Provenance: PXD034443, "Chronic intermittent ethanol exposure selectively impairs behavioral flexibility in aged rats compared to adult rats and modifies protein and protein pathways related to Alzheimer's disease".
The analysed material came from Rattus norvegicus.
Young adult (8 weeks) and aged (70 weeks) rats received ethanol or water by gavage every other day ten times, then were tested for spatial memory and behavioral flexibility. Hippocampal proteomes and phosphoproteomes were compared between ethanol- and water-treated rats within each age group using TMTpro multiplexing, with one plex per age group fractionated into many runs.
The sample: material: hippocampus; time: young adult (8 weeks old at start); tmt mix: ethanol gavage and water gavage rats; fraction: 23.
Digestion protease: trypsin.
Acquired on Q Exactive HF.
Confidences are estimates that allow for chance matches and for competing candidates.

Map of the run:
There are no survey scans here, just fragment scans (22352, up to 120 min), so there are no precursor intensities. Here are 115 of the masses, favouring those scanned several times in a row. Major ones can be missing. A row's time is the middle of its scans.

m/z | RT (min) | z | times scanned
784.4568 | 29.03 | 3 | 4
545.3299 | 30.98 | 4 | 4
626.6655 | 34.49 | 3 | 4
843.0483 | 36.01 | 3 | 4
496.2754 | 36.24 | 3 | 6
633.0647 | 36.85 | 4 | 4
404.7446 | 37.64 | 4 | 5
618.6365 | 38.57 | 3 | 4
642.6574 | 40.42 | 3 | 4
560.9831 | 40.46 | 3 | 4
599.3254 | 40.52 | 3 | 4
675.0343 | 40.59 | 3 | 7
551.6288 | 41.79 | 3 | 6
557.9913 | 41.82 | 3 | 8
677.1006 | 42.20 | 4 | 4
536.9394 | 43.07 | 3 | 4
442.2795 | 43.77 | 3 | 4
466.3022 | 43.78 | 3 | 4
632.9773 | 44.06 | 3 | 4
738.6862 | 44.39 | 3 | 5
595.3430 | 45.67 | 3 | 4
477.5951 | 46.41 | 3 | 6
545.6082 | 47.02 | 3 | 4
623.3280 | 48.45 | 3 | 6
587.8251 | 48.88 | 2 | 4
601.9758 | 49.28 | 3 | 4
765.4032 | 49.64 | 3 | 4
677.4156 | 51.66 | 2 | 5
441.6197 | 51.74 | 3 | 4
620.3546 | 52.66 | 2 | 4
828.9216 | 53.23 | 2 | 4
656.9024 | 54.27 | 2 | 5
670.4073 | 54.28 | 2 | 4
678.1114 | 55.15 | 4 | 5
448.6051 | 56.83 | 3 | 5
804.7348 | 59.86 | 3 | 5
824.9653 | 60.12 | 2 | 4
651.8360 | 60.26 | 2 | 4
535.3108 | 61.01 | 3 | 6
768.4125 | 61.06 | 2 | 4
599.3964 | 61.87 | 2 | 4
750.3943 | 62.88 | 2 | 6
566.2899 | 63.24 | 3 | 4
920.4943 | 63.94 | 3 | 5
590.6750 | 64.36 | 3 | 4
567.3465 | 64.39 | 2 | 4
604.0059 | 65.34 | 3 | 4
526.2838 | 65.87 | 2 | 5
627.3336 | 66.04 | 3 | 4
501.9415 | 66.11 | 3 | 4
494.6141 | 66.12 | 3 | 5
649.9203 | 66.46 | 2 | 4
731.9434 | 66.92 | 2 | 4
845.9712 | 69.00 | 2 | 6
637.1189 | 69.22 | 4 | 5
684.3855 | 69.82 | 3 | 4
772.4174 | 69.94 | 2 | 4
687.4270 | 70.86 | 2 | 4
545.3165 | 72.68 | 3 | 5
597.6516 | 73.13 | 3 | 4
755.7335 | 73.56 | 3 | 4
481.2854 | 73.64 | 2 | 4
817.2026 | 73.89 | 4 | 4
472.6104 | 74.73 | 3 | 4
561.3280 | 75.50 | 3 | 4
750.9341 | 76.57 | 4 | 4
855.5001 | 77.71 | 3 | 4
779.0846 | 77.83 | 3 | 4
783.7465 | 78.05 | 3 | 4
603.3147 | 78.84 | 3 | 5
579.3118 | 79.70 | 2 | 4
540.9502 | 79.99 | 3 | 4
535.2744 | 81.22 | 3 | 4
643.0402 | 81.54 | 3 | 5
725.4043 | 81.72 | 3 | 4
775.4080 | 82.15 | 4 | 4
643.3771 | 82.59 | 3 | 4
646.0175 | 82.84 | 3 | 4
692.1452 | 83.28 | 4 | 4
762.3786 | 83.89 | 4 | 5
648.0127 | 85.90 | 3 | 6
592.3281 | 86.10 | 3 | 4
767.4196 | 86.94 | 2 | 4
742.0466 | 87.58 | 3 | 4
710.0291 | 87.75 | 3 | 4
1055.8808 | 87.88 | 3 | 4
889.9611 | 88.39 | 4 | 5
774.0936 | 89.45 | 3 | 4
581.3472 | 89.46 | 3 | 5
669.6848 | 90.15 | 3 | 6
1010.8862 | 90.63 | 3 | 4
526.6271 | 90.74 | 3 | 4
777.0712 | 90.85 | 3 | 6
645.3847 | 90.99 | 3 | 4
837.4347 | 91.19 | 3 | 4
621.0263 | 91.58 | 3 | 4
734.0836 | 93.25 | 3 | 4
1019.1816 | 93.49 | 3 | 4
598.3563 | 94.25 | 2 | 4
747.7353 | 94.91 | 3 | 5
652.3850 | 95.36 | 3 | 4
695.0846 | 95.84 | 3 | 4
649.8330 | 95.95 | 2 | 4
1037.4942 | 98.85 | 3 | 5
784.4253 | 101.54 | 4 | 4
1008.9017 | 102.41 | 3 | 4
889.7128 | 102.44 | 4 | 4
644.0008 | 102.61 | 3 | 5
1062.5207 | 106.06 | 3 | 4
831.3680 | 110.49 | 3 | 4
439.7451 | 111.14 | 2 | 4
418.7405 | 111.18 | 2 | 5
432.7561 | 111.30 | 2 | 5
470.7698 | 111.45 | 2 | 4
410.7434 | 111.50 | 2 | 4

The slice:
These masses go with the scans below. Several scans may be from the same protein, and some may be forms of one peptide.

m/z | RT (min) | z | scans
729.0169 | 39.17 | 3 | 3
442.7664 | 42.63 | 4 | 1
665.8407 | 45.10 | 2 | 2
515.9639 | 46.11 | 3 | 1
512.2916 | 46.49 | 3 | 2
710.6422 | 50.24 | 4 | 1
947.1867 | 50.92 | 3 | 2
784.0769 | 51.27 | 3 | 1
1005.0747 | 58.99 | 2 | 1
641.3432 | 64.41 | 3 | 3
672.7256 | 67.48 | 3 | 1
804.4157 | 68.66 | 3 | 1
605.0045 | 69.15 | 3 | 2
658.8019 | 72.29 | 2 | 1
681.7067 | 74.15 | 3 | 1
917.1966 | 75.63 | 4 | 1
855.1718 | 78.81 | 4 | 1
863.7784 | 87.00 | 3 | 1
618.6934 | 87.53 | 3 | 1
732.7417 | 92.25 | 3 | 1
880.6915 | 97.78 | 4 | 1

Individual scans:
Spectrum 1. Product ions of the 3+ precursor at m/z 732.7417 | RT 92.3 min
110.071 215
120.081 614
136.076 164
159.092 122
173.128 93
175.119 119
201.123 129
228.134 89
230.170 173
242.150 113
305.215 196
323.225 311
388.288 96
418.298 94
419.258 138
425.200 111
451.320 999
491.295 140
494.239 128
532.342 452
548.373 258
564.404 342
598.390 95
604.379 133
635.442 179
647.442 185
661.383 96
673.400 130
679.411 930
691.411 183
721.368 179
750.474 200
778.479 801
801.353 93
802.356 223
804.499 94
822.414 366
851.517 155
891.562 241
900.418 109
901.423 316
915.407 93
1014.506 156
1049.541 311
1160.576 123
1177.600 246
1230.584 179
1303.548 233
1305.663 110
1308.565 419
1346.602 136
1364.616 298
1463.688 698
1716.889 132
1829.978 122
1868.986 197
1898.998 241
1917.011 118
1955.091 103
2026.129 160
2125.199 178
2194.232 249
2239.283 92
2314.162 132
Ions assigned: 120.081 is immonium F | 175.119 is y1 | 305.215 is tag ion | 419.258 is b1 | 494.239 is y4 | 532.342 is b2 | 679.411 is b3 | 721.368 is y6 | 778.479 is b4 | 822.414 is y7 | 891.562 is b5 | 1049.541 is y9 | 1160.576 is y10-NH3 | 1177.600 is y10 | 1305.663 is y11
Peptide matches:
- [TMTpro]-NIFVLQQNLTNITMSR (confidence 99%)
From: Exocyst complex component 4 (Exoc4, Q62824)

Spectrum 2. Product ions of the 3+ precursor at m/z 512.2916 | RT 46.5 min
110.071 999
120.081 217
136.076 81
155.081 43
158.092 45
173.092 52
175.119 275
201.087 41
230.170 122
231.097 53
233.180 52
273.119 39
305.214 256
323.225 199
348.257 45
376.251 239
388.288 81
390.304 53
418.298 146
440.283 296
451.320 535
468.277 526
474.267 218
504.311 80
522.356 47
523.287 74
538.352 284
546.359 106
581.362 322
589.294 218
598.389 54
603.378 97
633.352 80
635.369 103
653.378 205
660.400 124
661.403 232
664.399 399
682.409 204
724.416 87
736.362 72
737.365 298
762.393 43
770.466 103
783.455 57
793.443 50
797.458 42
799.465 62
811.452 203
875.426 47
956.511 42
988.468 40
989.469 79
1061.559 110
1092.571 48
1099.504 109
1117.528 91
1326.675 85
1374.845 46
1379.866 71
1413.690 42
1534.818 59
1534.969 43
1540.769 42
Ions assigned: 136.076 is immonium Y | 305.214 is tag ion | 440.283 is a1 | 451.320 is y1 | 468.277 is b1 | 538.352 is y2 | 581.362 is b2 | 635.369 is y3-H2O | 653.378 is y3 | 664.399 is b3-H2O | 682.409 is b3 | 724.416 is y4 | 783.455 is a4 | 793.443 is b4-H2O | 811.452 is b4
Peptide matches:
- [TMTpro]-YITEADSK[TMTpro] (confidence 99%)
From: Rho GTPase-activating protein 5 (Arhgap5, A6HBI5)
Likely interfering peptide: [TMTpro]-LQGGHFDLADR [z=3] - 175.119 is y1 | 474.267 is y4 | 546.359 is b2 | 589.294 is y5 | 603.378 is b3 | 660.400 is b4 | 736.362 is y6 | 797.458 is b5

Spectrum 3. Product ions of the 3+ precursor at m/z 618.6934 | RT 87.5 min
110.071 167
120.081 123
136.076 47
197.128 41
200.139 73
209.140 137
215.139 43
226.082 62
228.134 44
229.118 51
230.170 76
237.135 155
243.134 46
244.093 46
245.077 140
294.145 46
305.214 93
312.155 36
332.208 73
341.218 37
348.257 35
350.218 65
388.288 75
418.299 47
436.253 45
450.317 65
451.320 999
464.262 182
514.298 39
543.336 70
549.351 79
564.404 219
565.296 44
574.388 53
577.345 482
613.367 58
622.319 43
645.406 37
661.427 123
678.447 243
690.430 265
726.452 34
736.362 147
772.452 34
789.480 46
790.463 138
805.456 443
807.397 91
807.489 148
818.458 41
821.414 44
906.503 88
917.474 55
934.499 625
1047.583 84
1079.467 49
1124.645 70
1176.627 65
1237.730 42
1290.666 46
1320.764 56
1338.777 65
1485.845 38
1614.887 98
Ions assigned: 110.071 is immonium H | 200.139 is internal LN-CO | 209.140 is a2 | 215.139 is internal EI-CO | 226.082 is internal EN-H2O | 228.134 is internal LN | 229.118 is internal LD | 237.135 is b2 | 243.134 is internal EI | 244.093 is internal EN | 245.077 is internal DE | 305.214 is tag ion | 332.208 is b3-H2O | 341.218 is internal LNL | 350.218 is b3 | 451.320 is y1 | 464.262 is b4 | 549.351 is a5 | 564.404 is y2 | 577.345 is b5 | 661.427 is y3-NH3 | 678.447 is y3 | 690.430 is b6 | 789.480 is y4-H2O | 790.463 is y4-NH3 | 805.456 is b7 | 807.489 is y4 | 906.503 is a8 | 917.474 is b8-NH3 | 934.499 is b8 | 1047.583 is b9 | 1176.627 is b10 | 1290.666 is b11
Peptide matches:
- HVLNLLDEIENIK[TMTpro] (confidence 99%)
From: Exocyst complex component 4 (Exoc4, Q62824)

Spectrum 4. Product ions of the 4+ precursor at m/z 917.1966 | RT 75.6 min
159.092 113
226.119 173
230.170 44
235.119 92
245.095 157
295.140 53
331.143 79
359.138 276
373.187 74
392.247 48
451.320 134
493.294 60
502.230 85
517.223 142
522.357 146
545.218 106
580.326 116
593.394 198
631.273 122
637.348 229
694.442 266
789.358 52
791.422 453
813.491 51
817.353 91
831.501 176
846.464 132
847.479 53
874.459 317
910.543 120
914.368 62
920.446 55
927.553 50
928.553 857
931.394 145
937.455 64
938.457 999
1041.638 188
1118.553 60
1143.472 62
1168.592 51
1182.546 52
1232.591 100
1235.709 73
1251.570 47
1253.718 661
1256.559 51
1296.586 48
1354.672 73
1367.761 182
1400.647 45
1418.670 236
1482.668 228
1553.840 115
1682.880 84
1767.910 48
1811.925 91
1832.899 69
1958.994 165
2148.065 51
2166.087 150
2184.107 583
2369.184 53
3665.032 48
Ions assigned: 159.092 is immonium W | 226.119 is internal PQ | 235.119 is internal PH | 245.095 is internal M[Oxidation]P | 359.138 is internal PM[Oxidation]N | 373.187 is internal PQF | 392.247 is b1 | 451.320 is y1 | 493.294 is b2 | 502.230 is internal PQFE | 522.357 is y2 | 545.218 is internal PM[Oxidation]NW | 580.326 is b3 | 593.394 is y3 | 631.273 is internal PQFEE | 637.348 is b4 | 694.442 is y4 | 791.422 is b6 | 813.491 is y5-H2O | 817.353 is internal PQFEEW | 831.501 is y5 | 874.459 is b7-CH4SO | 910.543 is y6-H2O | 920.446 is b7-H2O | 928.553 is y6 | 938.457 is b7 | 1041.638 is y7 | 1118.553 is b9-CH4SO | 1182.546 is b9 | 1232.591 is b10-CH4SO | 1235.709 is y9-H2O | 1253.718 is y9 | 1296.586 is b10 | 1367.761 is y10 | 1418.670 is b11-CH4SO | 1482.668 is b11 | 1553.840 is y11 | 1682.880 is y12 | 1811.925 is y13 | 1958.994 is y14 | 2166.087 is y16-H2O | 2184.107 is y16
Peptide matches:
- [TMTpro]-STSGPGM[Oxidation]PM[Oxidation]NWPQFEEWNPDLPHTAAK[TMTpro] (confidence 99%)
From: Protein kinase C and casein kinase substrate in neurons protein 1 (Pacsin1, Q9Z0W5)

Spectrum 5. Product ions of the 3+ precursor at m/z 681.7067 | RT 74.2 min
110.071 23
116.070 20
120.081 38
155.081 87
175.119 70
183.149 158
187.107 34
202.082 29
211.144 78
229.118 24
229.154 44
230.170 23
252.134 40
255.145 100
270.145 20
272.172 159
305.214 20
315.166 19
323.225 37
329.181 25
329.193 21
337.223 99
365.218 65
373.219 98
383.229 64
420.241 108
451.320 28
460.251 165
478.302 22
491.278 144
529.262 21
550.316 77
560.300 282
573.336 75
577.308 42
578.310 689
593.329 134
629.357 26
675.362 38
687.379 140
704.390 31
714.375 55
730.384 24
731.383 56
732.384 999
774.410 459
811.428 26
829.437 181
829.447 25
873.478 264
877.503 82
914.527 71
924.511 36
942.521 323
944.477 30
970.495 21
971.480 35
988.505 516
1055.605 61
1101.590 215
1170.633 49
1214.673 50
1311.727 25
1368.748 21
Ions assigned: 155.081 is internal PG | 175.119 is y1 | 183.149 is internal PL-CO | 187.107 is internal VS | 202.082 is internal SN | 211.144 is internal PL | 229.118 is internal ID | 252.134 is internal PGP | 255.145 is y2-NH3 | 272.172 is y2 | 305.214 is tag ion | 315.166 is internal SNI | 365.218 is internal PGPL | 373.219 is y3 | 420.241 is b1 | 460.251 is y4 | 478.302 is internal PGPLI | 491.278 is b2 | 550.316 is a3 | 560.300 is b3-H2O | 573.336 is y5 | 578.310 is b3 | 593.329 is internal PGPLID | 675.362 is b4 | 687.379 is y6 | 704.390 is a5 | 714.375 is b5-H2O | 732.384 is b5 | 774.410 is y7 | 811.428 is b6-H2O | 829.437 is b6 | 873.478 is y8 | 914.527 is a7 | 924.511 is b7-H2O | 942.521 is b7 | 970.495 is y9-H2O | 971.480 is y9-NH3 | 988.505 is y9 | 1055.605 is b8 | 1101.590 is y10 | 1170.633 is b9 | 1214.673 is y11 | 1311.727 is y12 | 1368.748 is y13
Peptide matches:
- [TMTpro]-DASPGPLIDVSNISTPR (confidence 99%)
From: Exocyst complex component 4 (Exoc4, Q62824)

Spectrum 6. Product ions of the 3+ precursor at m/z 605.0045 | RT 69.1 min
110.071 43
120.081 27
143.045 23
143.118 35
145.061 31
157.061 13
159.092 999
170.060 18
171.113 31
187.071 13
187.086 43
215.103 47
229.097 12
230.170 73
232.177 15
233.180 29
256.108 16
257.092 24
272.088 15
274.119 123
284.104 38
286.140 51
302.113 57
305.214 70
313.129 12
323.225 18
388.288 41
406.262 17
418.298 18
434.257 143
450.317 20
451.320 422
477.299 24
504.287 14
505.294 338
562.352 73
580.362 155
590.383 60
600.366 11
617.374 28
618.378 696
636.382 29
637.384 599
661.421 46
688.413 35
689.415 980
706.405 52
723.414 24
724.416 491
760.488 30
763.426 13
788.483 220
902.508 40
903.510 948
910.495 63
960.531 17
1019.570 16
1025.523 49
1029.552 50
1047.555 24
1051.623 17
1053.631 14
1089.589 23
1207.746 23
Ions assigned: 143.118 is internal AV-CO | 145.061 is internal SG | 159.092 is immonium W | 171.113 is internal AV | 187.071 is internal GE | 215.103 is internal VD | 256.108 is internal WS-H2O | 274.119 is internal WS | 286.140 is internal AVD | 302.113 is internal DW | 305.214 is tag ion | 406.262 is a1 | 434.257 is b1 | 451.320 is y1 | 477.299 is a2 | 505.294 is b2 | 562.352 is y2-H2O | 580.362 is y2 | 590.383 is a3 | 600.366 is b3-H2O | 618.378 is b3 | 637.384 is y3 | 661.421 is a4 | 689.415 is b4 | 706.405 is y4-H2O | 724.416 is y4 | 760.488 is a5 | 788.483 is b5 | 903.510 is b6 | 910.495 is y5 | 1025.523 is y6 | 1089.589 is b7
Peptide matches:
- [TMTpro]-EALAVDWSGEK[TMTpro] (confidence 99%)
From: SUMO-activating enzyme subunit 1 (Sae1, Q6AXQ0)

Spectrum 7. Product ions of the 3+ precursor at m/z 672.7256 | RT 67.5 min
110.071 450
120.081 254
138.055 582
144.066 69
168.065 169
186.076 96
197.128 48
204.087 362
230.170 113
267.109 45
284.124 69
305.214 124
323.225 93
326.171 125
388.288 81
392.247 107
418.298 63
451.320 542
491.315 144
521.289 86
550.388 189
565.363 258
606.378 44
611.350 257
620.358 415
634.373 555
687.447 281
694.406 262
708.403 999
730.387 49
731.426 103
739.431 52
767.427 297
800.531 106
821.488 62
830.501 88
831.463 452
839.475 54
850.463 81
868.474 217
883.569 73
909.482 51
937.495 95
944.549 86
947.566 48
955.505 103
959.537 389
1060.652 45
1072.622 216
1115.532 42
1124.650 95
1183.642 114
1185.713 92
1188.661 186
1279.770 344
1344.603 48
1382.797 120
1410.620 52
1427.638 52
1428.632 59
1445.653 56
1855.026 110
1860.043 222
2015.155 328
Ions assigned: 110.071 is immonium H | 305.214 is tag ion | 326.171 is internal PVE | 392.247 is a1 | 451.320 is y1 | 521.289 is b2 | 565.363 is y2 | 606.378 is a3 | 634.373 is b3 | 694.406 is y3 | 731.426 is b4 | 830.501 is b5 | 831.463 is y4 | 944.549 is y5 | 959.537 is b6 | 1072.622 is b7 | 1185.713 is b8 | 1382.797 is y9
Peptide matches:
- [TMTpro]-N[Deamidated]TLPVELLHENK[TMTpro] (confidence 98%)
From: Reticulon-3 (Rtn3, Q6RJR6)

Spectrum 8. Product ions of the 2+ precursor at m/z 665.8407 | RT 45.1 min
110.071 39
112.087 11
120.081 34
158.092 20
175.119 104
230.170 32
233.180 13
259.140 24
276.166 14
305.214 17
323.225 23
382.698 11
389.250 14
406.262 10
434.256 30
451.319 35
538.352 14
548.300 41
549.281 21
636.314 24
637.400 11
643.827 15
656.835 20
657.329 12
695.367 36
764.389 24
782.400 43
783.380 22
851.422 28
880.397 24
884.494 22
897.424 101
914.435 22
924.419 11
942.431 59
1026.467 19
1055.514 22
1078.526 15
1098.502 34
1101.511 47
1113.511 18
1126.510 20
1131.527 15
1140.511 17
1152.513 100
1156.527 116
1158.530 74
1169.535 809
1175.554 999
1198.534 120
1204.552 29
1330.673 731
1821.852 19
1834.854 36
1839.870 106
Ions assigned: 112.087 is immonium R-NH3 | 120.081 is immonium F | 158.092 is y1-NH3 | 175.119 is y1 | 259.140 is y2-NH3 | 276.166 is y2 | 305.214 is tag ion | 389.250 is y3 | 406.262 is a1 | 434.256 is b1 | 548.300 is b2 | 549.281 is y4 | 636.314 is y5 | 656.835 is precursor-H2O++ | 657.329 is precursor-NH3++ | 695.367 is b3 | 764.389 is b4-H2O | 782.400 is b4 | 783.380 is y6 | 880.397 is y7-NH3 | 897.424 is y7 | 914.435 is a5 | 924.419 is b5-H2O | 942.431 is b5 | 1055.514 is b6 | 1330.673 is precursor
Peptide matches:
- [TMTpro]-ENFSC[Carbamidomethyl]LTR (confidence 99%)
From: Malate dehydrogenase, cytoplasmic (Mdh1, O88989)

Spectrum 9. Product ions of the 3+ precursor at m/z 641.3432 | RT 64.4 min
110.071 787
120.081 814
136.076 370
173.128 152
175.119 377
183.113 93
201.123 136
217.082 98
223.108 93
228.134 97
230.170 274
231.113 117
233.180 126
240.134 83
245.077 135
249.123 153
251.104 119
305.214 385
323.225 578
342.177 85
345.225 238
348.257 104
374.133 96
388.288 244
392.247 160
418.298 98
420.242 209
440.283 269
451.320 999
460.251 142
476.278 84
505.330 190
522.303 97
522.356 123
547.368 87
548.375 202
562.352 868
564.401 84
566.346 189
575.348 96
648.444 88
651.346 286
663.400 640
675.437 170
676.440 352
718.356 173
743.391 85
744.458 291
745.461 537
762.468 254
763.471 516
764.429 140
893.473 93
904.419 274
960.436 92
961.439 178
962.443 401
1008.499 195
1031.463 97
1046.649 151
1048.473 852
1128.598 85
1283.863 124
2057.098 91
Ions assigned: 175.119 is y1 | 305.214 is tag ion | 345.225 is y3 | 392.247 is b1 | 460.251 is y4 | 505.330 is b2 | 562.352 is b3 | 675.437 is b4 | 744.458 is b5-H2O | 762.468 is b5 | 960.436 is y9
Peptide matches:
- [TMTpro]-SLGLSLSGGEQEDAVR (confidence 99%)
From: N-acetyl-D-glucosamine kinase (Nagk, P81799)

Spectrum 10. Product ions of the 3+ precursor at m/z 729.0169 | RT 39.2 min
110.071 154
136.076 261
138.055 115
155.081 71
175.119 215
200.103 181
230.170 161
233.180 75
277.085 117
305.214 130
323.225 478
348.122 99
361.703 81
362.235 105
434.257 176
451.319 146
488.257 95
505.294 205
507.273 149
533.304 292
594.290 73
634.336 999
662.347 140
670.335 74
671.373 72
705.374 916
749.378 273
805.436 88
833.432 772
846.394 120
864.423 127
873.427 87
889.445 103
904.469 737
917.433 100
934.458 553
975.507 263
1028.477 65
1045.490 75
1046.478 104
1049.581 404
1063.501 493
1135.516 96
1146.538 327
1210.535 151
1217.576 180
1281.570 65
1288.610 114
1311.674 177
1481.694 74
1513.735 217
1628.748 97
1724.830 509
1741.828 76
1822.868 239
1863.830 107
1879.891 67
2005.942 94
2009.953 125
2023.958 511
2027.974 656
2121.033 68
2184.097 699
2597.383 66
Ions assigned: 175.119 is y1 | 200.103 is internal AQ | 277.085 is internal M[Oxidation]E | 305.214 is tag ion | 348.122 is internal AM[Oxidation]E | 434.257 is b1 | 505.294 is b2 | 533.304 is y5 | 634.336 is b3 | 662.347 is y6 | 705.374 is b4 | 749.378 is y7 | 805.436 is a5 | 833.432 is b5 | 846.394 is y8-NH3 | 904.469 is b6 | 917.433 is y9-NH3 | 934.458 is y9 | 975.507 is b7 | 1045.490 is y10-H2O | 1046.478 is y10-NH3 | 1063.501 is y10 | 1146.538 is y11-CH4SO | 1210.535 is y11 | 1217.576 is y12-CH4SO | 1281.570 is y12 | 1288.610 is y13-CH4SO
Peptide matches:
- [TMTpro]-EAEAQAAM[Oxidation]EANSEGSLTR (confidence 99%)
From: Complexin-1 (Cplx1, P63041)

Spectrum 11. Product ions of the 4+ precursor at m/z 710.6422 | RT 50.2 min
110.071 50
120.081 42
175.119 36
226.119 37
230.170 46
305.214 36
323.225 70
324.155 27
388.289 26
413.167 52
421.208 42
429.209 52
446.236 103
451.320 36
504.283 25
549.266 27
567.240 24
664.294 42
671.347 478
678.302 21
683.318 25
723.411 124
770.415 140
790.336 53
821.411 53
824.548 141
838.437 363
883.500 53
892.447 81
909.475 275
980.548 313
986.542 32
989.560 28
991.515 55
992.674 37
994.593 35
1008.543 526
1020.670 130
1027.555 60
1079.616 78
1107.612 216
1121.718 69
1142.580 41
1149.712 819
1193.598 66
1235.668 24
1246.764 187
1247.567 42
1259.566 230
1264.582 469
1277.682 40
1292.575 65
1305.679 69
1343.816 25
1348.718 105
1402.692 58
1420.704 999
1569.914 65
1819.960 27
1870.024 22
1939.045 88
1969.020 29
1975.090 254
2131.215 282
Ions assigned: 175.119 is y1 | 305.214 is tag ion | 324.155 is internal EPP | 421.208 is internal EPPP | 429.209 is y4-NH3 | 446.236 is y4 | 549.266 is internal PPPEQ | 567.240 is internal PPEQN[Deamidated] | 664.294 is internal PPPEQN[Deamidated] | 671.347 is y6 | 770.415 is y7 | 824.548 is b2 | 883.500 is y8 | 992.674 is a4 | 1020.670 is b4 | 1027.555 is y10 | 1121.718 is a5 | 1142.580 is y11 | 1149.712 is b5 | 1246.764 is b6 | 1343.816 is b7 | 1569.914 is b9 | 1870.024 is b12 | 1939.045 is b13-H2O
Peptide matches:
- [TMTpro]-SK[TMTpro]PVEPPPEQN[Deamidated]GSIVPQPSSR (confidence 99%)
From: Synaptosomal-associated protein 29 (Snap29, Q9Z2P6)

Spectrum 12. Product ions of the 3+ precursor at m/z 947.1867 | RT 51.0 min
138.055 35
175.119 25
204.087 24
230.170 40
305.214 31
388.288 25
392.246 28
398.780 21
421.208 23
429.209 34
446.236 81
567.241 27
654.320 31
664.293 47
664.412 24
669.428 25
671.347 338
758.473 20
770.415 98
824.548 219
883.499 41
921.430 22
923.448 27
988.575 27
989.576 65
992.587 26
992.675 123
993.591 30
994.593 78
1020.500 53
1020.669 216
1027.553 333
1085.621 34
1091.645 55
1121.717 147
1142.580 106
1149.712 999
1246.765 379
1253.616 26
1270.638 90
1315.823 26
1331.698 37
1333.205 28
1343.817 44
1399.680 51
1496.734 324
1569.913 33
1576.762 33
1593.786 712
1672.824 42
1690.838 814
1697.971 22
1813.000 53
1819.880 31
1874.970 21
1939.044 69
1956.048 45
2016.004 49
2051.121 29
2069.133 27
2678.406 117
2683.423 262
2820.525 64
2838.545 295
Same neutral mass as scan 11, at another charge. The peaks in common include that scan's b9, y1, y4, y6, y7, y8, y10 and y11.
Ions assigned: 175.119 is y1 | 305.214 is tag ion | 392.246 is b1 | 421.208 is internal EPPP | 429.209 is y4-NH3 | 446.236 is y4 | 567.241 is internal PPEQN[Deamidated] | 654.320 is y6-NH3 | 664.293 is internal PPPEQN[Deamidated] | 671.347 is y6 | 758.473 is internal K[TMTpro]PVE | 770.415 is y7 | 824.548 is b2 | 883.499 is y8 | 992.675 is a4 | 1020.669 is b4 | 1027.553 is y10 | 1121.717 is a5 | 1142.580 is y11 | 1149.712 is b5 | 1246.765 is b6 | 1253.616 is y12-NH3 | 1270.638 is y12 | 1315.823 is a7 | 1343.817 is b7 | 1399.680 is y13 | 1496.734 is y14 | 1569.913 is b9 | 1576.762 is y15-NH3 | 1593.786 is y15 | 1672.824 is y16-H2O | 1690.838 is y16 | 1697.971 is b10 | 1813.000 is b11 | 1819.880 is y17 | 1939.044 is b13-H2O | 2016.004 is y19
Peptide matches:
- [TMTpro]-SK[TMTpro]PVEPPPEQN[Deamidated]GSIVPQPSSR (confidence 99%)
From: Synaptosomal-associated protein 29 (Snap29, Q9Z2P6)

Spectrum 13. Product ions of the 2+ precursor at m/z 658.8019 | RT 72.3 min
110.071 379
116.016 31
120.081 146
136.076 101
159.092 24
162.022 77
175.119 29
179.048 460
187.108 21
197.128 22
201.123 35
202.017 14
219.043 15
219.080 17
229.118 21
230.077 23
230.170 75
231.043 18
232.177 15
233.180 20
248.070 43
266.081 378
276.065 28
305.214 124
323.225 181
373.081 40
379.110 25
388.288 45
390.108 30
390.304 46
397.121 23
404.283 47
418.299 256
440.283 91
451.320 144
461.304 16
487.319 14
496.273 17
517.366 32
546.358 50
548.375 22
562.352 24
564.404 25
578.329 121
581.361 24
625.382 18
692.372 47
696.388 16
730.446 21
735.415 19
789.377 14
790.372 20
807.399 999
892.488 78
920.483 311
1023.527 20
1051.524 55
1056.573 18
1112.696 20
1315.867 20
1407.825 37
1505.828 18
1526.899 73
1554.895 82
Ions assigned: 179.048 is y1 | 201.123 is internal DL-CO | 219.080 is internal MS | 229.118 is internal DL | 230.077 is internal ND | 248.070 is y2-H2O | 266.081 is y2 | 305.214 is tag ion | 379.110 is y3-H2O | 390.108 is internal C[Carbamidomethyl]ND | 390.304 is a1 | 397.121 is y3 | 418.299 is b1 | 578.329 is b2 | 692.372 is b3 | 790.372 is b4-NH3 | 807.399 is b4 | 892.488 is a5 | 920.483 is b5 | 1023.527 is a6 | 1051.524 is b6
Peptide matches:
- [TMTpro]-LC[Carbamidomethyl]NDLMSC[Carbamidomethyl] (confidence 99%)
From: Protein kinase C and casein kinase substrate in neurons protein 1 (Pacsin1, Q9Z0W5)

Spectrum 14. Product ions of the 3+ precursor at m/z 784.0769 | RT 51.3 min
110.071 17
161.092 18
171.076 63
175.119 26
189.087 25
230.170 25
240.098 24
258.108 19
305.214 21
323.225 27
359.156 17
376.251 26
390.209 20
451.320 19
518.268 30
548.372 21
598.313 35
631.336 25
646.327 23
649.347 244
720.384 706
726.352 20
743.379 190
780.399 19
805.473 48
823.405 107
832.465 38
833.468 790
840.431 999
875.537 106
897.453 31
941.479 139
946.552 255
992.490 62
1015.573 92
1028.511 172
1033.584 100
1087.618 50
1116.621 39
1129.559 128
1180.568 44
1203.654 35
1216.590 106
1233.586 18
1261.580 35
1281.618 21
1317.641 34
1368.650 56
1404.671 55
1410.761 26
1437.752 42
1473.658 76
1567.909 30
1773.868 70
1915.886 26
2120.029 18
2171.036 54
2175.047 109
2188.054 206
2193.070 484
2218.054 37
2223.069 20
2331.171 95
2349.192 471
Ions assigned: 161.092 is internal ST-CO | 171.076 is internal ST-H2O | 175.119 is y1 | 189.087 is internal ST | 305.214 is tag ion | 376.251 is b1 | 390.209 is y3 | 518.268 is y4 | 631.336 is b4-H2O | 646.327 is y5 | 649.347 is b4 | 720.384 is b5 | 726.352 is y6-NH3 | 743.379 is y6 | 805.473 is a6 | 823.405 is y7-NH3 | 833.468 is b6 | 840.431 is y7 | 941.479 is y8 | 946.552 is b7 | 1015.573 is b8-H2O | 1028.511 is y9 | 1033.584 is b8 | 1116.621 is b9-H2O | 1129.559 is y10 | 1203.654 is b10-H2O | 1216.590 is y11 | 1317.641 is y12 | 1404.671 is y13
Peptide matches:
- [TMTpro]-AGTDALLSTSTSTPPQQNTR (confidence 99%)
From: non-specific serine/threonine protein kinase (Ttbk1, A0A8I5ZQS3)

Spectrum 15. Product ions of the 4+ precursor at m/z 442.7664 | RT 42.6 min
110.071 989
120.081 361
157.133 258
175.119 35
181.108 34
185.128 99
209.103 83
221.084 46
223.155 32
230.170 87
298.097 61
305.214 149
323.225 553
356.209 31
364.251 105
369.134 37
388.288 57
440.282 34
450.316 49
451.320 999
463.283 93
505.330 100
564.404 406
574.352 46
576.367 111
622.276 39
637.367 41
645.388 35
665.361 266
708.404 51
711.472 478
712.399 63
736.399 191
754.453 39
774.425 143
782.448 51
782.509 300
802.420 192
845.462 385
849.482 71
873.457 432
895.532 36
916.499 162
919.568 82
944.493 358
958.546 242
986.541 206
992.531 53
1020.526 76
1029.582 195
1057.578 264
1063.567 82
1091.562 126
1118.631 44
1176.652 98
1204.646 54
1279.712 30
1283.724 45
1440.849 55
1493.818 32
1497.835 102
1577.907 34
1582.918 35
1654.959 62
Ions assigned: 110.071 is immonium H | 120.081 is immonium F | 181.108 is internal HA-CO | 209.103 is internal HA | 298.097 is internal C[Carbamidomethyl]H | 305.214 is tag ion | 369.134 is internal C[Carbamidomethyl]HA | 451.320 is y1 | 564.404 is y2 | 576.367 is b3 | 711.472 is y3 | 782.509 is y4 | 849.482 is b5 | 919.568 is y5 | 958.546 is a6 | 986.541 is b6 | 1029.582 is a7 | 1057.578 is b7 | 1176.652 is a8 | 1204.646 is b8 | 1279.712 is y8
Peptide matches:
- [TMTpro]-IASLC[Carbamidomethyl]HAFIK[TMTpro] (confidence 98%)
From: Translation initiation factor eIF2B subunit alpha (Eif2b1, Q64270)

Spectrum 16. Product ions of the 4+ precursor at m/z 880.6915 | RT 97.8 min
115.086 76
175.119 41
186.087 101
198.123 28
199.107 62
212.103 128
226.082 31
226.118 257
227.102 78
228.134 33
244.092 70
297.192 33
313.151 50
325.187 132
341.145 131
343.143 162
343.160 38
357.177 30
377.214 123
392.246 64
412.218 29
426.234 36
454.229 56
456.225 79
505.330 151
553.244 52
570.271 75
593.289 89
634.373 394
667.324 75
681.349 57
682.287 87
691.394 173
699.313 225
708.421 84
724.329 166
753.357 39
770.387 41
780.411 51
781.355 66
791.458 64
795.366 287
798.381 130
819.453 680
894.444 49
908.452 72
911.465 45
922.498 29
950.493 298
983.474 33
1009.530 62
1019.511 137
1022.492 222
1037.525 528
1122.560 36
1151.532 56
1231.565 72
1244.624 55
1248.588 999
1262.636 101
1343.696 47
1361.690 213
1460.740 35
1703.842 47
Ions assigned: 175.119 is y1 | 186.087 is internal GQ | 198.123 is internal PQ-CO | 199.107 is internal PE-CO | 212.103 is internal PN | 226.082 is internal NE-H2O | 226.118 is internal PQ | 227.102 is internal PE | 228.134 is internal QV | 244.092 is internal NE | 313.151 is internal SPQ | 325.187 is internal PQV | 341.145 is internal PEN | 343.143 is internal PNM | 343.160 is internal NEV | 357.177 is internal LNE | 377.214 is y3 | 392.246 is b1 | 412.218 is internal SPQV | 454.229 is internal IPEN | 456.225 is internal PNML | 505.330 is b2 | 570.271 is internal PNMLN | 593.289 is y5 | 634.373 is b3 | 667.324 is internal PQVPNM | 691.394 is b4 | 699.313 is internal PNMLNE | 724.329 is y6 | 791.458 is a5 | 795.366 is y7 | 819.453 is b5 | 908.452 is y8 | 922.498 is a6 | 950.493 is b6 | 1009.530 is a7 | 1019.511 is b7-H2O | 1022.492 is y9 | 1037.525 is b7 | 1151.532 is y10 | 1231.565 is y11-NH3 | 1244.624 is b9-H2O | 1248.588 is y11 | 1262.636 is b9 | 1343.696 is b10-H2O | 1460.740 is y13 | 1703.842 is b13
Peptide matches:
- [TMTpro]-SLEGQMSPQVPNMLNEVIPENLAMTDTTR (confidence 99%)
From: Reticulon-3 (Rtn3, Q6RJR6)

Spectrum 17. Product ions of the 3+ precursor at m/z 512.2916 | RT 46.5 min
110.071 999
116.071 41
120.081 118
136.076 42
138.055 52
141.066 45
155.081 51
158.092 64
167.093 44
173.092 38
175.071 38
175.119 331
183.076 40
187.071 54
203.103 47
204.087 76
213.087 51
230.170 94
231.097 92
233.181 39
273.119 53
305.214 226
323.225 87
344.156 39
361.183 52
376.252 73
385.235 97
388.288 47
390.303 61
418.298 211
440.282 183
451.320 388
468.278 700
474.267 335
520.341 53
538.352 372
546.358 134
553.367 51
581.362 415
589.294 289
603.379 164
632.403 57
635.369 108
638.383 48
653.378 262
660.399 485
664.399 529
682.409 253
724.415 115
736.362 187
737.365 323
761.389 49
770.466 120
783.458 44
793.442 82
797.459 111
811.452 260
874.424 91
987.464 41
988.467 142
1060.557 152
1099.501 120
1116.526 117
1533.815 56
Same precursor as scan 2 and at about the same time. The peaks in common include scan 2's b1, b2, b3, b4, y1, y2, y3 and y4.
Ions assigned: 136.076 is immonium Y | 305.214 is tag ion | 440.282 is a1 | 451.320 is y1 | 468.278 is b1 | 520.341 is y2-H2O | 538.352 is y2 | 553.367 is a2 | 581.362 is b2 | 635.369 is y3-H2O | 653.378 is y3 | 664.399 is b3-H2O | 682.409 is b3 | 724.415 is y4 | 783.458 is a4 | 793.442 is b4-H2O | 811.452 is b4
Peptide matches:
- [TMTpro]-YITEADSK[TMTpro] (confidence 99%)
From: Rho GTPase-activating protein 5 (Arhgap5, A6HBI5)
Likely interfering peptide: [TMTpro]-LQGGHFDLADR [z=3] - 175.119 is y1 | 361.183 is y3 | 474.267 is y4 | 546.358 is b2 | 589.294 is y5 | 603.379 is b3 | 660.399 is b4 | 736.362 is y6 | 797.459 is b5 | 987.464 is y9

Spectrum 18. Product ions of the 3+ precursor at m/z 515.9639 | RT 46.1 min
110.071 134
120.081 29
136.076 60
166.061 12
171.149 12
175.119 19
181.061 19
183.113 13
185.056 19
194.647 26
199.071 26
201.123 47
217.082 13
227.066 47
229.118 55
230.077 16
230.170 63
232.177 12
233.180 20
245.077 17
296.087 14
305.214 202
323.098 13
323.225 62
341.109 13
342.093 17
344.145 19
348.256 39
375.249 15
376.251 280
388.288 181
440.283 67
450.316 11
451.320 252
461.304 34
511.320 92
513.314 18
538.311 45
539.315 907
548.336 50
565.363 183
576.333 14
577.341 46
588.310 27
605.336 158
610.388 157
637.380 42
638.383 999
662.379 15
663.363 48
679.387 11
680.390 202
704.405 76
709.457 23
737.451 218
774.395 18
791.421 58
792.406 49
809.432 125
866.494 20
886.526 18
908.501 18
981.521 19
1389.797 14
Ions assigned: 136.076 is immonium Y | 201.123 is internal VE-CO | 217.082 is internal ED-CO | 227.066 is internal ED-H2O | 229.118 is internal VE | 230.077 is internal DN | 245.077 is internal ED | 305.214 is tag ion | 344.145 is internal VED | 348.256 is a1 | 376.251 is b1 | 451.320 is y1 | 511.320 is a2 | 539.315 is b2 | 548.336 is y2-NH3 | 565.363 is y2 | 610.388 is a3 | 638.383 is b3 | 662.379 is y3-H2O | 663.363 is y3-NH3 | 680.390 is y3 | 709.457 is a4 | 737.451 is b4 | 791.421 is y4-H2O | 792.406 is y4-NH3 | 809.432 is y4 | 866.494 is b5 | 908.501 is y5 | 981.521 is b6
Peptide matches:
- [TMTpro]-AYVVEDNK[TMTpro] (confidence 99%)
From: Trafficking protein particle complex subunit 8 (Trappc8, F1M9W9)

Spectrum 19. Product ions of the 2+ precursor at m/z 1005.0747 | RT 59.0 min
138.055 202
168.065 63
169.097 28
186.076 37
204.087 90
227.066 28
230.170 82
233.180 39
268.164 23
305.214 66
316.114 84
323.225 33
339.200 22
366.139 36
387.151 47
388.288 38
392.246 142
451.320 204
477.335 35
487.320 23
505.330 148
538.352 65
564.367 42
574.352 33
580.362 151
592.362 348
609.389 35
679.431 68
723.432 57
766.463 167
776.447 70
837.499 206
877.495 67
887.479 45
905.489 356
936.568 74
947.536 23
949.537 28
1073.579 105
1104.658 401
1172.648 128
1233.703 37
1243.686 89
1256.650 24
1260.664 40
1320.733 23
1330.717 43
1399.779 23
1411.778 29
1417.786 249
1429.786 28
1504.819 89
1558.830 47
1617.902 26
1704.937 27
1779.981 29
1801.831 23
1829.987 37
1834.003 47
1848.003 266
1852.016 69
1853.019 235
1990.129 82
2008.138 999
Ions assigned: 169.097 is internal PA | 268.164 is internal PAV | 305.214 is tag ion | 339.200 is internal PAVA | 392.246 is b1 | 451.320 is y1 | 477.335 is a2 | 487.320 is b2-H2O | 505.330 is b2 | 564.367 is a3 | 574.352 is b3-H2O | 580.362 is y2 | 592.362 is b3 | 679.431 is y3 | 766.463 is y4 | 776.447 is b5 | 837.499 is y5 | 877.495 is a6 | 887.479 is b6-H2O | 905.489 is b6 | 936.568 is y6 | 1073.579 is b8 | 1104.658 is y8 | 1172.648 is b9 | 1233.703 is y9 | 1243.686 is b10 | 1320.733 is y10 | 1330.717 is b11 | 1399.779 is y11-H2O | 1411.778 is b12-H2O | 1417.786 is y11 | 1429.786 is b12 | 1504.819 is y12 | 1558.830 is b13 | 1617.902 is y13
Peptide matches:
- [TMTpro]-SLSPSEPAVASVEK[TMTpro] (confidence 99%)
From: Reticulon-3 (Rtn3, Q6RJR6)

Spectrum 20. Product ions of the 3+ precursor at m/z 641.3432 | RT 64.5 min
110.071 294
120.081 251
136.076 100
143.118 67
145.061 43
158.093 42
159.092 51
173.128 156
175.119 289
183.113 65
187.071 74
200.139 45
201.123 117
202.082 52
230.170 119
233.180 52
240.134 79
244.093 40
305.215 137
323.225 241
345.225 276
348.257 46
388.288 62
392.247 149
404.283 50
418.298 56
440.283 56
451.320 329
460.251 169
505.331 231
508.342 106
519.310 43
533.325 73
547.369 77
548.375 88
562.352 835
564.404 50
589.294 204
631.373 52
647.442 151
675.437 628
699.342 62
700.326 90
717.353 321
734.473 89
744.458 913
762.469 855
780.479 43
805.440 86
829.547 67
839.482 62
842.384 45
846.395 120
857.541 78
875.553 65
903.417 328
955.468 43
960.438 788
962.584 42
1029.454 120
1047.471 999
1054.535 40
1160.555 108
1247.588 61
The same precursor as scan 9 and at about the same time. Shared peaks include that scan's b2, b3, b4, b5, y1, y3, y4 and y9.
Ions assigned: 145.061 is internal SG | 158.093 is y1-NH3 | 173.128 is internal LS-CO | 175.119 is y1 | 183.113 is internal LS-H2O | 187.071 is internal GE | 201.123 is internal LS | 202.082 is internal SGG | 244.093 is internal GGE | 305.215 is tag ion | 345.225 is y3 | 392.247 is b1 | 460.251 is y4 | 505.331 is b2 | 562.352 is b3 | 589.294 is y5 | 647.442 is a4 | 675.437 is b4 | 699.342 is y6-H2O | 700.326 is y6-NH3 | 717.353 is y6 | 734.473 is a5 | 744.458 is b5-H2O | 762.469 is b5 | 846.395 is y7 | 857.541 is b6-H2O | 875.553 is b6 | 903.417 is y8 | 960.438 is y9 | 962.584 is b7 | 1029.454 is y10-H2O | 1047.471 is y10 | 1160.555 is y11 | 1247.588 is y12
Peptide matches:
- [TMTpro]-SLGLSLSGGEQEDAVR (confidence 99%)
From: N-acetyl-D-glucosamine kinase (Nagk, P81799)

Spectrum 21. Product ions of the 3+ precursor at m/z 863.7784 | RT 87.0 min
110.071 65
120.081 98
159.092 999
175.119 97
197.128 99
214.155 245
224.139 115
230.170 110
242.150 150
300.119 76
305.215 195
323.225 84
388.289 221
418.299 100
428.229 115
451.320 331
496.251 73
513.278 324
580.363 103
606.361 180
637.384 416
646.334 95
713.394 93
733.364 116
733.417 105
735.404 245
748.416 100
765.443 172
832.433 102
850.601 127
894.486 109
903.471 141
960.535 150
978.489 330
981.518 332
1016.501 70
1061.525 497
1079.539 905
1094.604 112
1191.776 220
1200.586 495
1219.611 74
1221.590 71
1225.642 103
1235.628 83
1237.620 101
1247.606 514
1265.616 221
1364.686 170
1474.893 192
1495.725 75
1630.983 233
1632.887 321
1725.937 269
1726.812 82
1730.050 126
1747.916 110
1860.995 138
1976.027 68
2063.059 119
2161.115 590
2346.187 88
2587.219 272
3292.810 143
Ions assigned: 159.092 is immonium W | 305.215 is tag ion | 418.299 is b1 | 451.320 is y1 | 580.363 is y2 | 606.361 is b3 | 637.384 is y3 | 735.404 is b4 | 748.416 is y4-NH3 | 765.443 is y4 | 894.486 is y5 | 978.489 is b6 | 981.518 is y6 | 1061.525 is b7-H2O | 1079.539 is b7 | 1094.604 is y7 | 1225.642 is y8 | 1237.620 is a8 | 1247.606 is b8-H2O | 1265.616 is b8 | 1364.686 is b9 | 1495.725 is b10
Peptide matches:
- [TMTpro]-LGMEQDTWVMISEQGEK[TMTpro] (confidence 99%)
From: Phosphatidylinositol-3,4,5-trisphosphate-dependent Rac exchange factor 2 (Prex2, A0ABK0L6V7)

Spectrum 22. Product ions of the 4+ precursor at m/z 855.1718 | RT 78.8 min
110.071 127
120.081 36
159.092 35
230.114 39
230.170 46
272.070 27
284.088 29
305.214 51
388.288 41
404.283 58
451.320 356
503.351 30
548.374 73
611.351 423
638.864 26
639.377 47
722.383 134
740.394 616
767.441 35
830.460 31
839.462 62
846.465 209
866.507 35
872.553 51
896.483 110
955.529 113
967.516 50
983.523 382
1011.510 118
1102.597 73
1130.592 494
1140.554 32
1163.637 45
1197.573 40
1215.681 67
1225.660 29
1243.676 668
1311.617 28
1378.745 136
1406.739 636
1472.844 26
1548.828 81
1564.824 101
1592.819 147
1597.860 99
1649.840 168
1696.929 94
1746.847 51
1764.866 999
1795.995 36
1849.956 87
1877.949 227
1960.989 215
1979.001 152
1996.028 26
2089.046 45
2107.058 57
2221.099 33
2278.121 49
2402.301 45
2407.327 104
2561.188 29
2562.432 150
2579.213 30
Ions assigned: 110.071 is immonium H | 120.081 is immonium F | 159.092 is immonium W | 230.114 is internal TQ | 305.214 is tag ion | 404.283 is b1 | 451.320 is y1 | 503.351 is b2 | 611.351 is y2 | 722.383 is y3-H2O | 740.394 is y3 | 839.462 is y4 | 846.465 is b5 | 896.483 is y5 | 955.529 is a6 | 983.523 is b6 | 1011.510 is y6 | 1102.597 is a7 | 1130.592 is b7 | 1140.554 is y7 | 1197.573 is y8 | 1215.681 is a8 | 1225.660 is b8-H2O | 1243.676 is b8 | 1311.617 is y9 | 1378.745 is a9 | 1406.739 is b9 | 1564.824 is a10 | 1592.819 is b10 | 1649.840 is b11 | 1746.847 is b12-H2O | 1764.866 is b12 | 1849.956 is a13 | 1877.949 is b13 | 1960.989 is b14-H2O | 1979.001 is b14 | 2089.046 is b15-H2O | 2107.058 is b15 | 2221.099 is b16 | 2278.121 is b17 | 2561.188 is b20-H2O | 2579.213 is b20
Peptide matches:
- [TMTpro]-VVNNDHFLYWGDITQNGEDGVEC[Carbamidomethyl]K[TMTpro] (confidence 99%)
From: Rho GTPase-activating protein 5 (Arhgap5, A6HBI5)

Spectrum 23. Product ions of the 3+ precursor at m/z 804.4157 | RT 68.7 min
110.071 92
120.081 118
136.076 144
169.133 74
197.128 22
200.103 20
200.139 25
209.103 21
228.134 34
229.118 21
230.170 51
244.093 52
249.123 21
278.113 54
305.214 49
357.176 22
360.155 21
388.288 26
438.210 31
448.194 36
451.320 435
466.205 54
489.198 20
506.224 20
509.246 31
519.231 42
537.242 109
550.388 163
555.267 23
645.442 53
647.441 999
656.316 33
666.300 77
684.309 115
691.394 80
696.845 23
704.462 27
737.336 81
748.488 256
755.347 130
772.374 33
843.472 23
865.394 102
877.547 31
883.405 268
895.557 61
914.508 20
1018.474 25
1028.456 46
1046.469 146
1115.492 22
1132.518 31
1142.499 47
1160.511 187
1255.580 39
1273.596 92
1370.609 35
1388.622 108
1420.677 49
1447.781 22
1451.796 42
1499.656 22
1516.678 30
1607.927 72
Ions assigned: 110.071 is immonium H | 120.081 is immonium F | 136.076 is immonium Y | 169.133 is internal PV-CO | 197.128 is internal PV | 200.103 is internal AQ | 200.139 is internal NL-CO | 209.103 is internal AH | 228.134 is internal NL | 229.118 is internal LD | 244.093 is internal DQ | 249.123 is internal FT | 278.113 is internal YN | 305.214 is tag ion | 357.176 is internal LDQ | 438.210 is a5 | 448.194 is b5-H2O | 451.320 is y1 | 466.205 is b5 | 506.224 is internal YNLD | 509.246 is a6 | 519.231 is b6-H2O | 537.242 is b6 | 550.388 is y2 | 647.441 is y3 | 656.316 is a7 | 666.300 is b7-H2O | 684.309 is b7 | 737.336 is b8-H2O | 748.488 is y4 | 755.347 is b8 | 865.394 is b9-H2O | 877.547 is y5-H2O | 883.405 is b9 | 895.557 is y5 | 1018.474 is a10 | 1028.456 is b10-H2O | 1046.469 is b10 | 1132.518 is a11 | 1142.499 is b11-H2O | 1160.511 is b11 | 1255.580 is b12-H2O | 1273.596 is b12 | 1370.609 is b13-H2O | 1388.622 is b13 | 1499.656 is b14-NH3 | 1516.678 is b14
Peptide matches:
- EGAAHAFAQYNLDQFTPVK[TMTpro] (confidence 99%)
From: F-actin-capping protein subunit alpha-2 (Capza2, Q3T1K5)

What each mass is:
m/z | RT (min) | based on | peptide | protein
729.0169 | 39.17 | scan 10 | [TMTpro]-EAEAQAAM[Oxidation]EANSEGSLTR | Cplx1
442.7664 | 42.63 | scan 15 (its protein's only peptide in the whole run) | [TMTpro]-IASLC[Carbamidomethyl]HAFIK[TMTpro] | Eif2b1 (rests on one peptide)
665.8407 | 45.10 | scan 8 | [TMTpro]-ENFSC[Carbamidomethyl]LTR | Mdh1
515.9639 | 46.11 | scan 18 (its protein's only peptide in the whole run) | [TMTpro]-AYVVEDNK[TMTpro] | Trappc8 (rests on one peptide)
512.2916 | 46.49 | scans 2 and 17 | [TMTpro]-YITEADSK[TMTpro] | Arhgap5
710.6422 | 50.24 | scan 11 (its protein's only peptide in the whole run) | [TMTpro]-SK[TMTpro]PVEPPPEQN[Deamidated]GSIVPQPSSR | Snap29 (rests on one peptide)
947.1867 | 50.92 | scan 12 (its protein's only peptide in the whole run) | [TMTpro]-SK[TMTpro]PVEPPPEQN[Deamidated]GSIVPQPSSR | Snap29 (rests on one peptide)
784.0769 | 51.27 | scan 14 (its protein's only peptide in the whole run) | [TMTpro]-AGTDALLSTSTSTPPQQNTR | Ttbk1 (rests on one peptide)
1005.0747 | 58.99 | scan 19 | [TMTpro]-SLSPSEPAVASVEK[TMTpro] | Rtn3
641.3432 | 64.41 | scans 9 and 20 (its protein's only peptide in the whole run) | [TMTpro]-SLGLSLSGGEQEDAVR | Nagk (rests on one peptide)
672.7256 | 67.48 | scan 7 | [TMTpro]-N[Deamidated]TLPVELLHENK[TMTpro] | Rtn3
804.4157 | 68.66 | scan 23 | EGAAHAFAQYNLDQFTPVK[TMTpro] | Capza2
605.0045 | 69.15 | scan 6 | [TMTpro]-EALAVDWSGEK[TMTpro] | Sae1
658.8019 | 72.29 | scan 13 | [TMTpro]-LC[Carbamidomethyl]NDLMSC[Carbamidomethyl] | Pacsin1
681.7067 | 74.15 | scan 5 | [TMTpro]-DASPGPLIDVSNISTPR | Exoc4
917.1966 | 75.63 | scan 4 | [TMTpro]-STSGPGM[Oxidation]PM[Oxidation]NWPQFEEWNPDLPHTAAK[TMTpro] | Pacsin1
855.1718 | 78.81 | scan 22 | [TMTpro]-VVNNDHFLYWGDITQNGEDGVEC[Carbamidomethyl]K[TMTpro] | Arhgap5
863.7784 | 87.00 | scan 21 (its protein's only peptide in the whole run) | [TMTpro]-LGMEQDTWVMISEQGEK[TMTpro] | Prex2 (rests on one peptide)
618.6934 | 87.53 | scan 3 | HVLNLLDEIENIK[TMTpro] | Exoc4
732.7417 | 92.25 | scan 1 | [TMTpro]-NIFVLQQNLTNITMSR | Exoc4
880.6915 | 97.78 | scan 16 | [TMTpro]-SLEGQMSPQVPNMLNEVIPENLAMTDTTR | Rtn3

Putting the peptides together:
- Scans 1, 3 and 5: 3 peptides of Exocyst complex component 4 (Exoc4, Q62824). These scans cover residues 123-135, 224-240 and 874-889 of its 975 residues.
- Scans 2, 17 and 22: 2 peptides of Rho GTPase-activating protein 5 (Arhgap5, A6HBI5). These scans cover residues 66-89 and 465-472 of its 1503 residues.
- Scans 4 and 13: 2 peptides of Protein kinase C and casein kinase substrate in neurons protein 1 (Pacsin1, Q9Z0W5). These scans cover residues 35-42 and 286-312 of its 441 residues.
- Scans 7, 16 and 19: 3 peptides of Reticulon-3 (Rtn3, Q6RJR6). These scans cover residues 194-207, 508-536 and 613-624 of its 940 residues.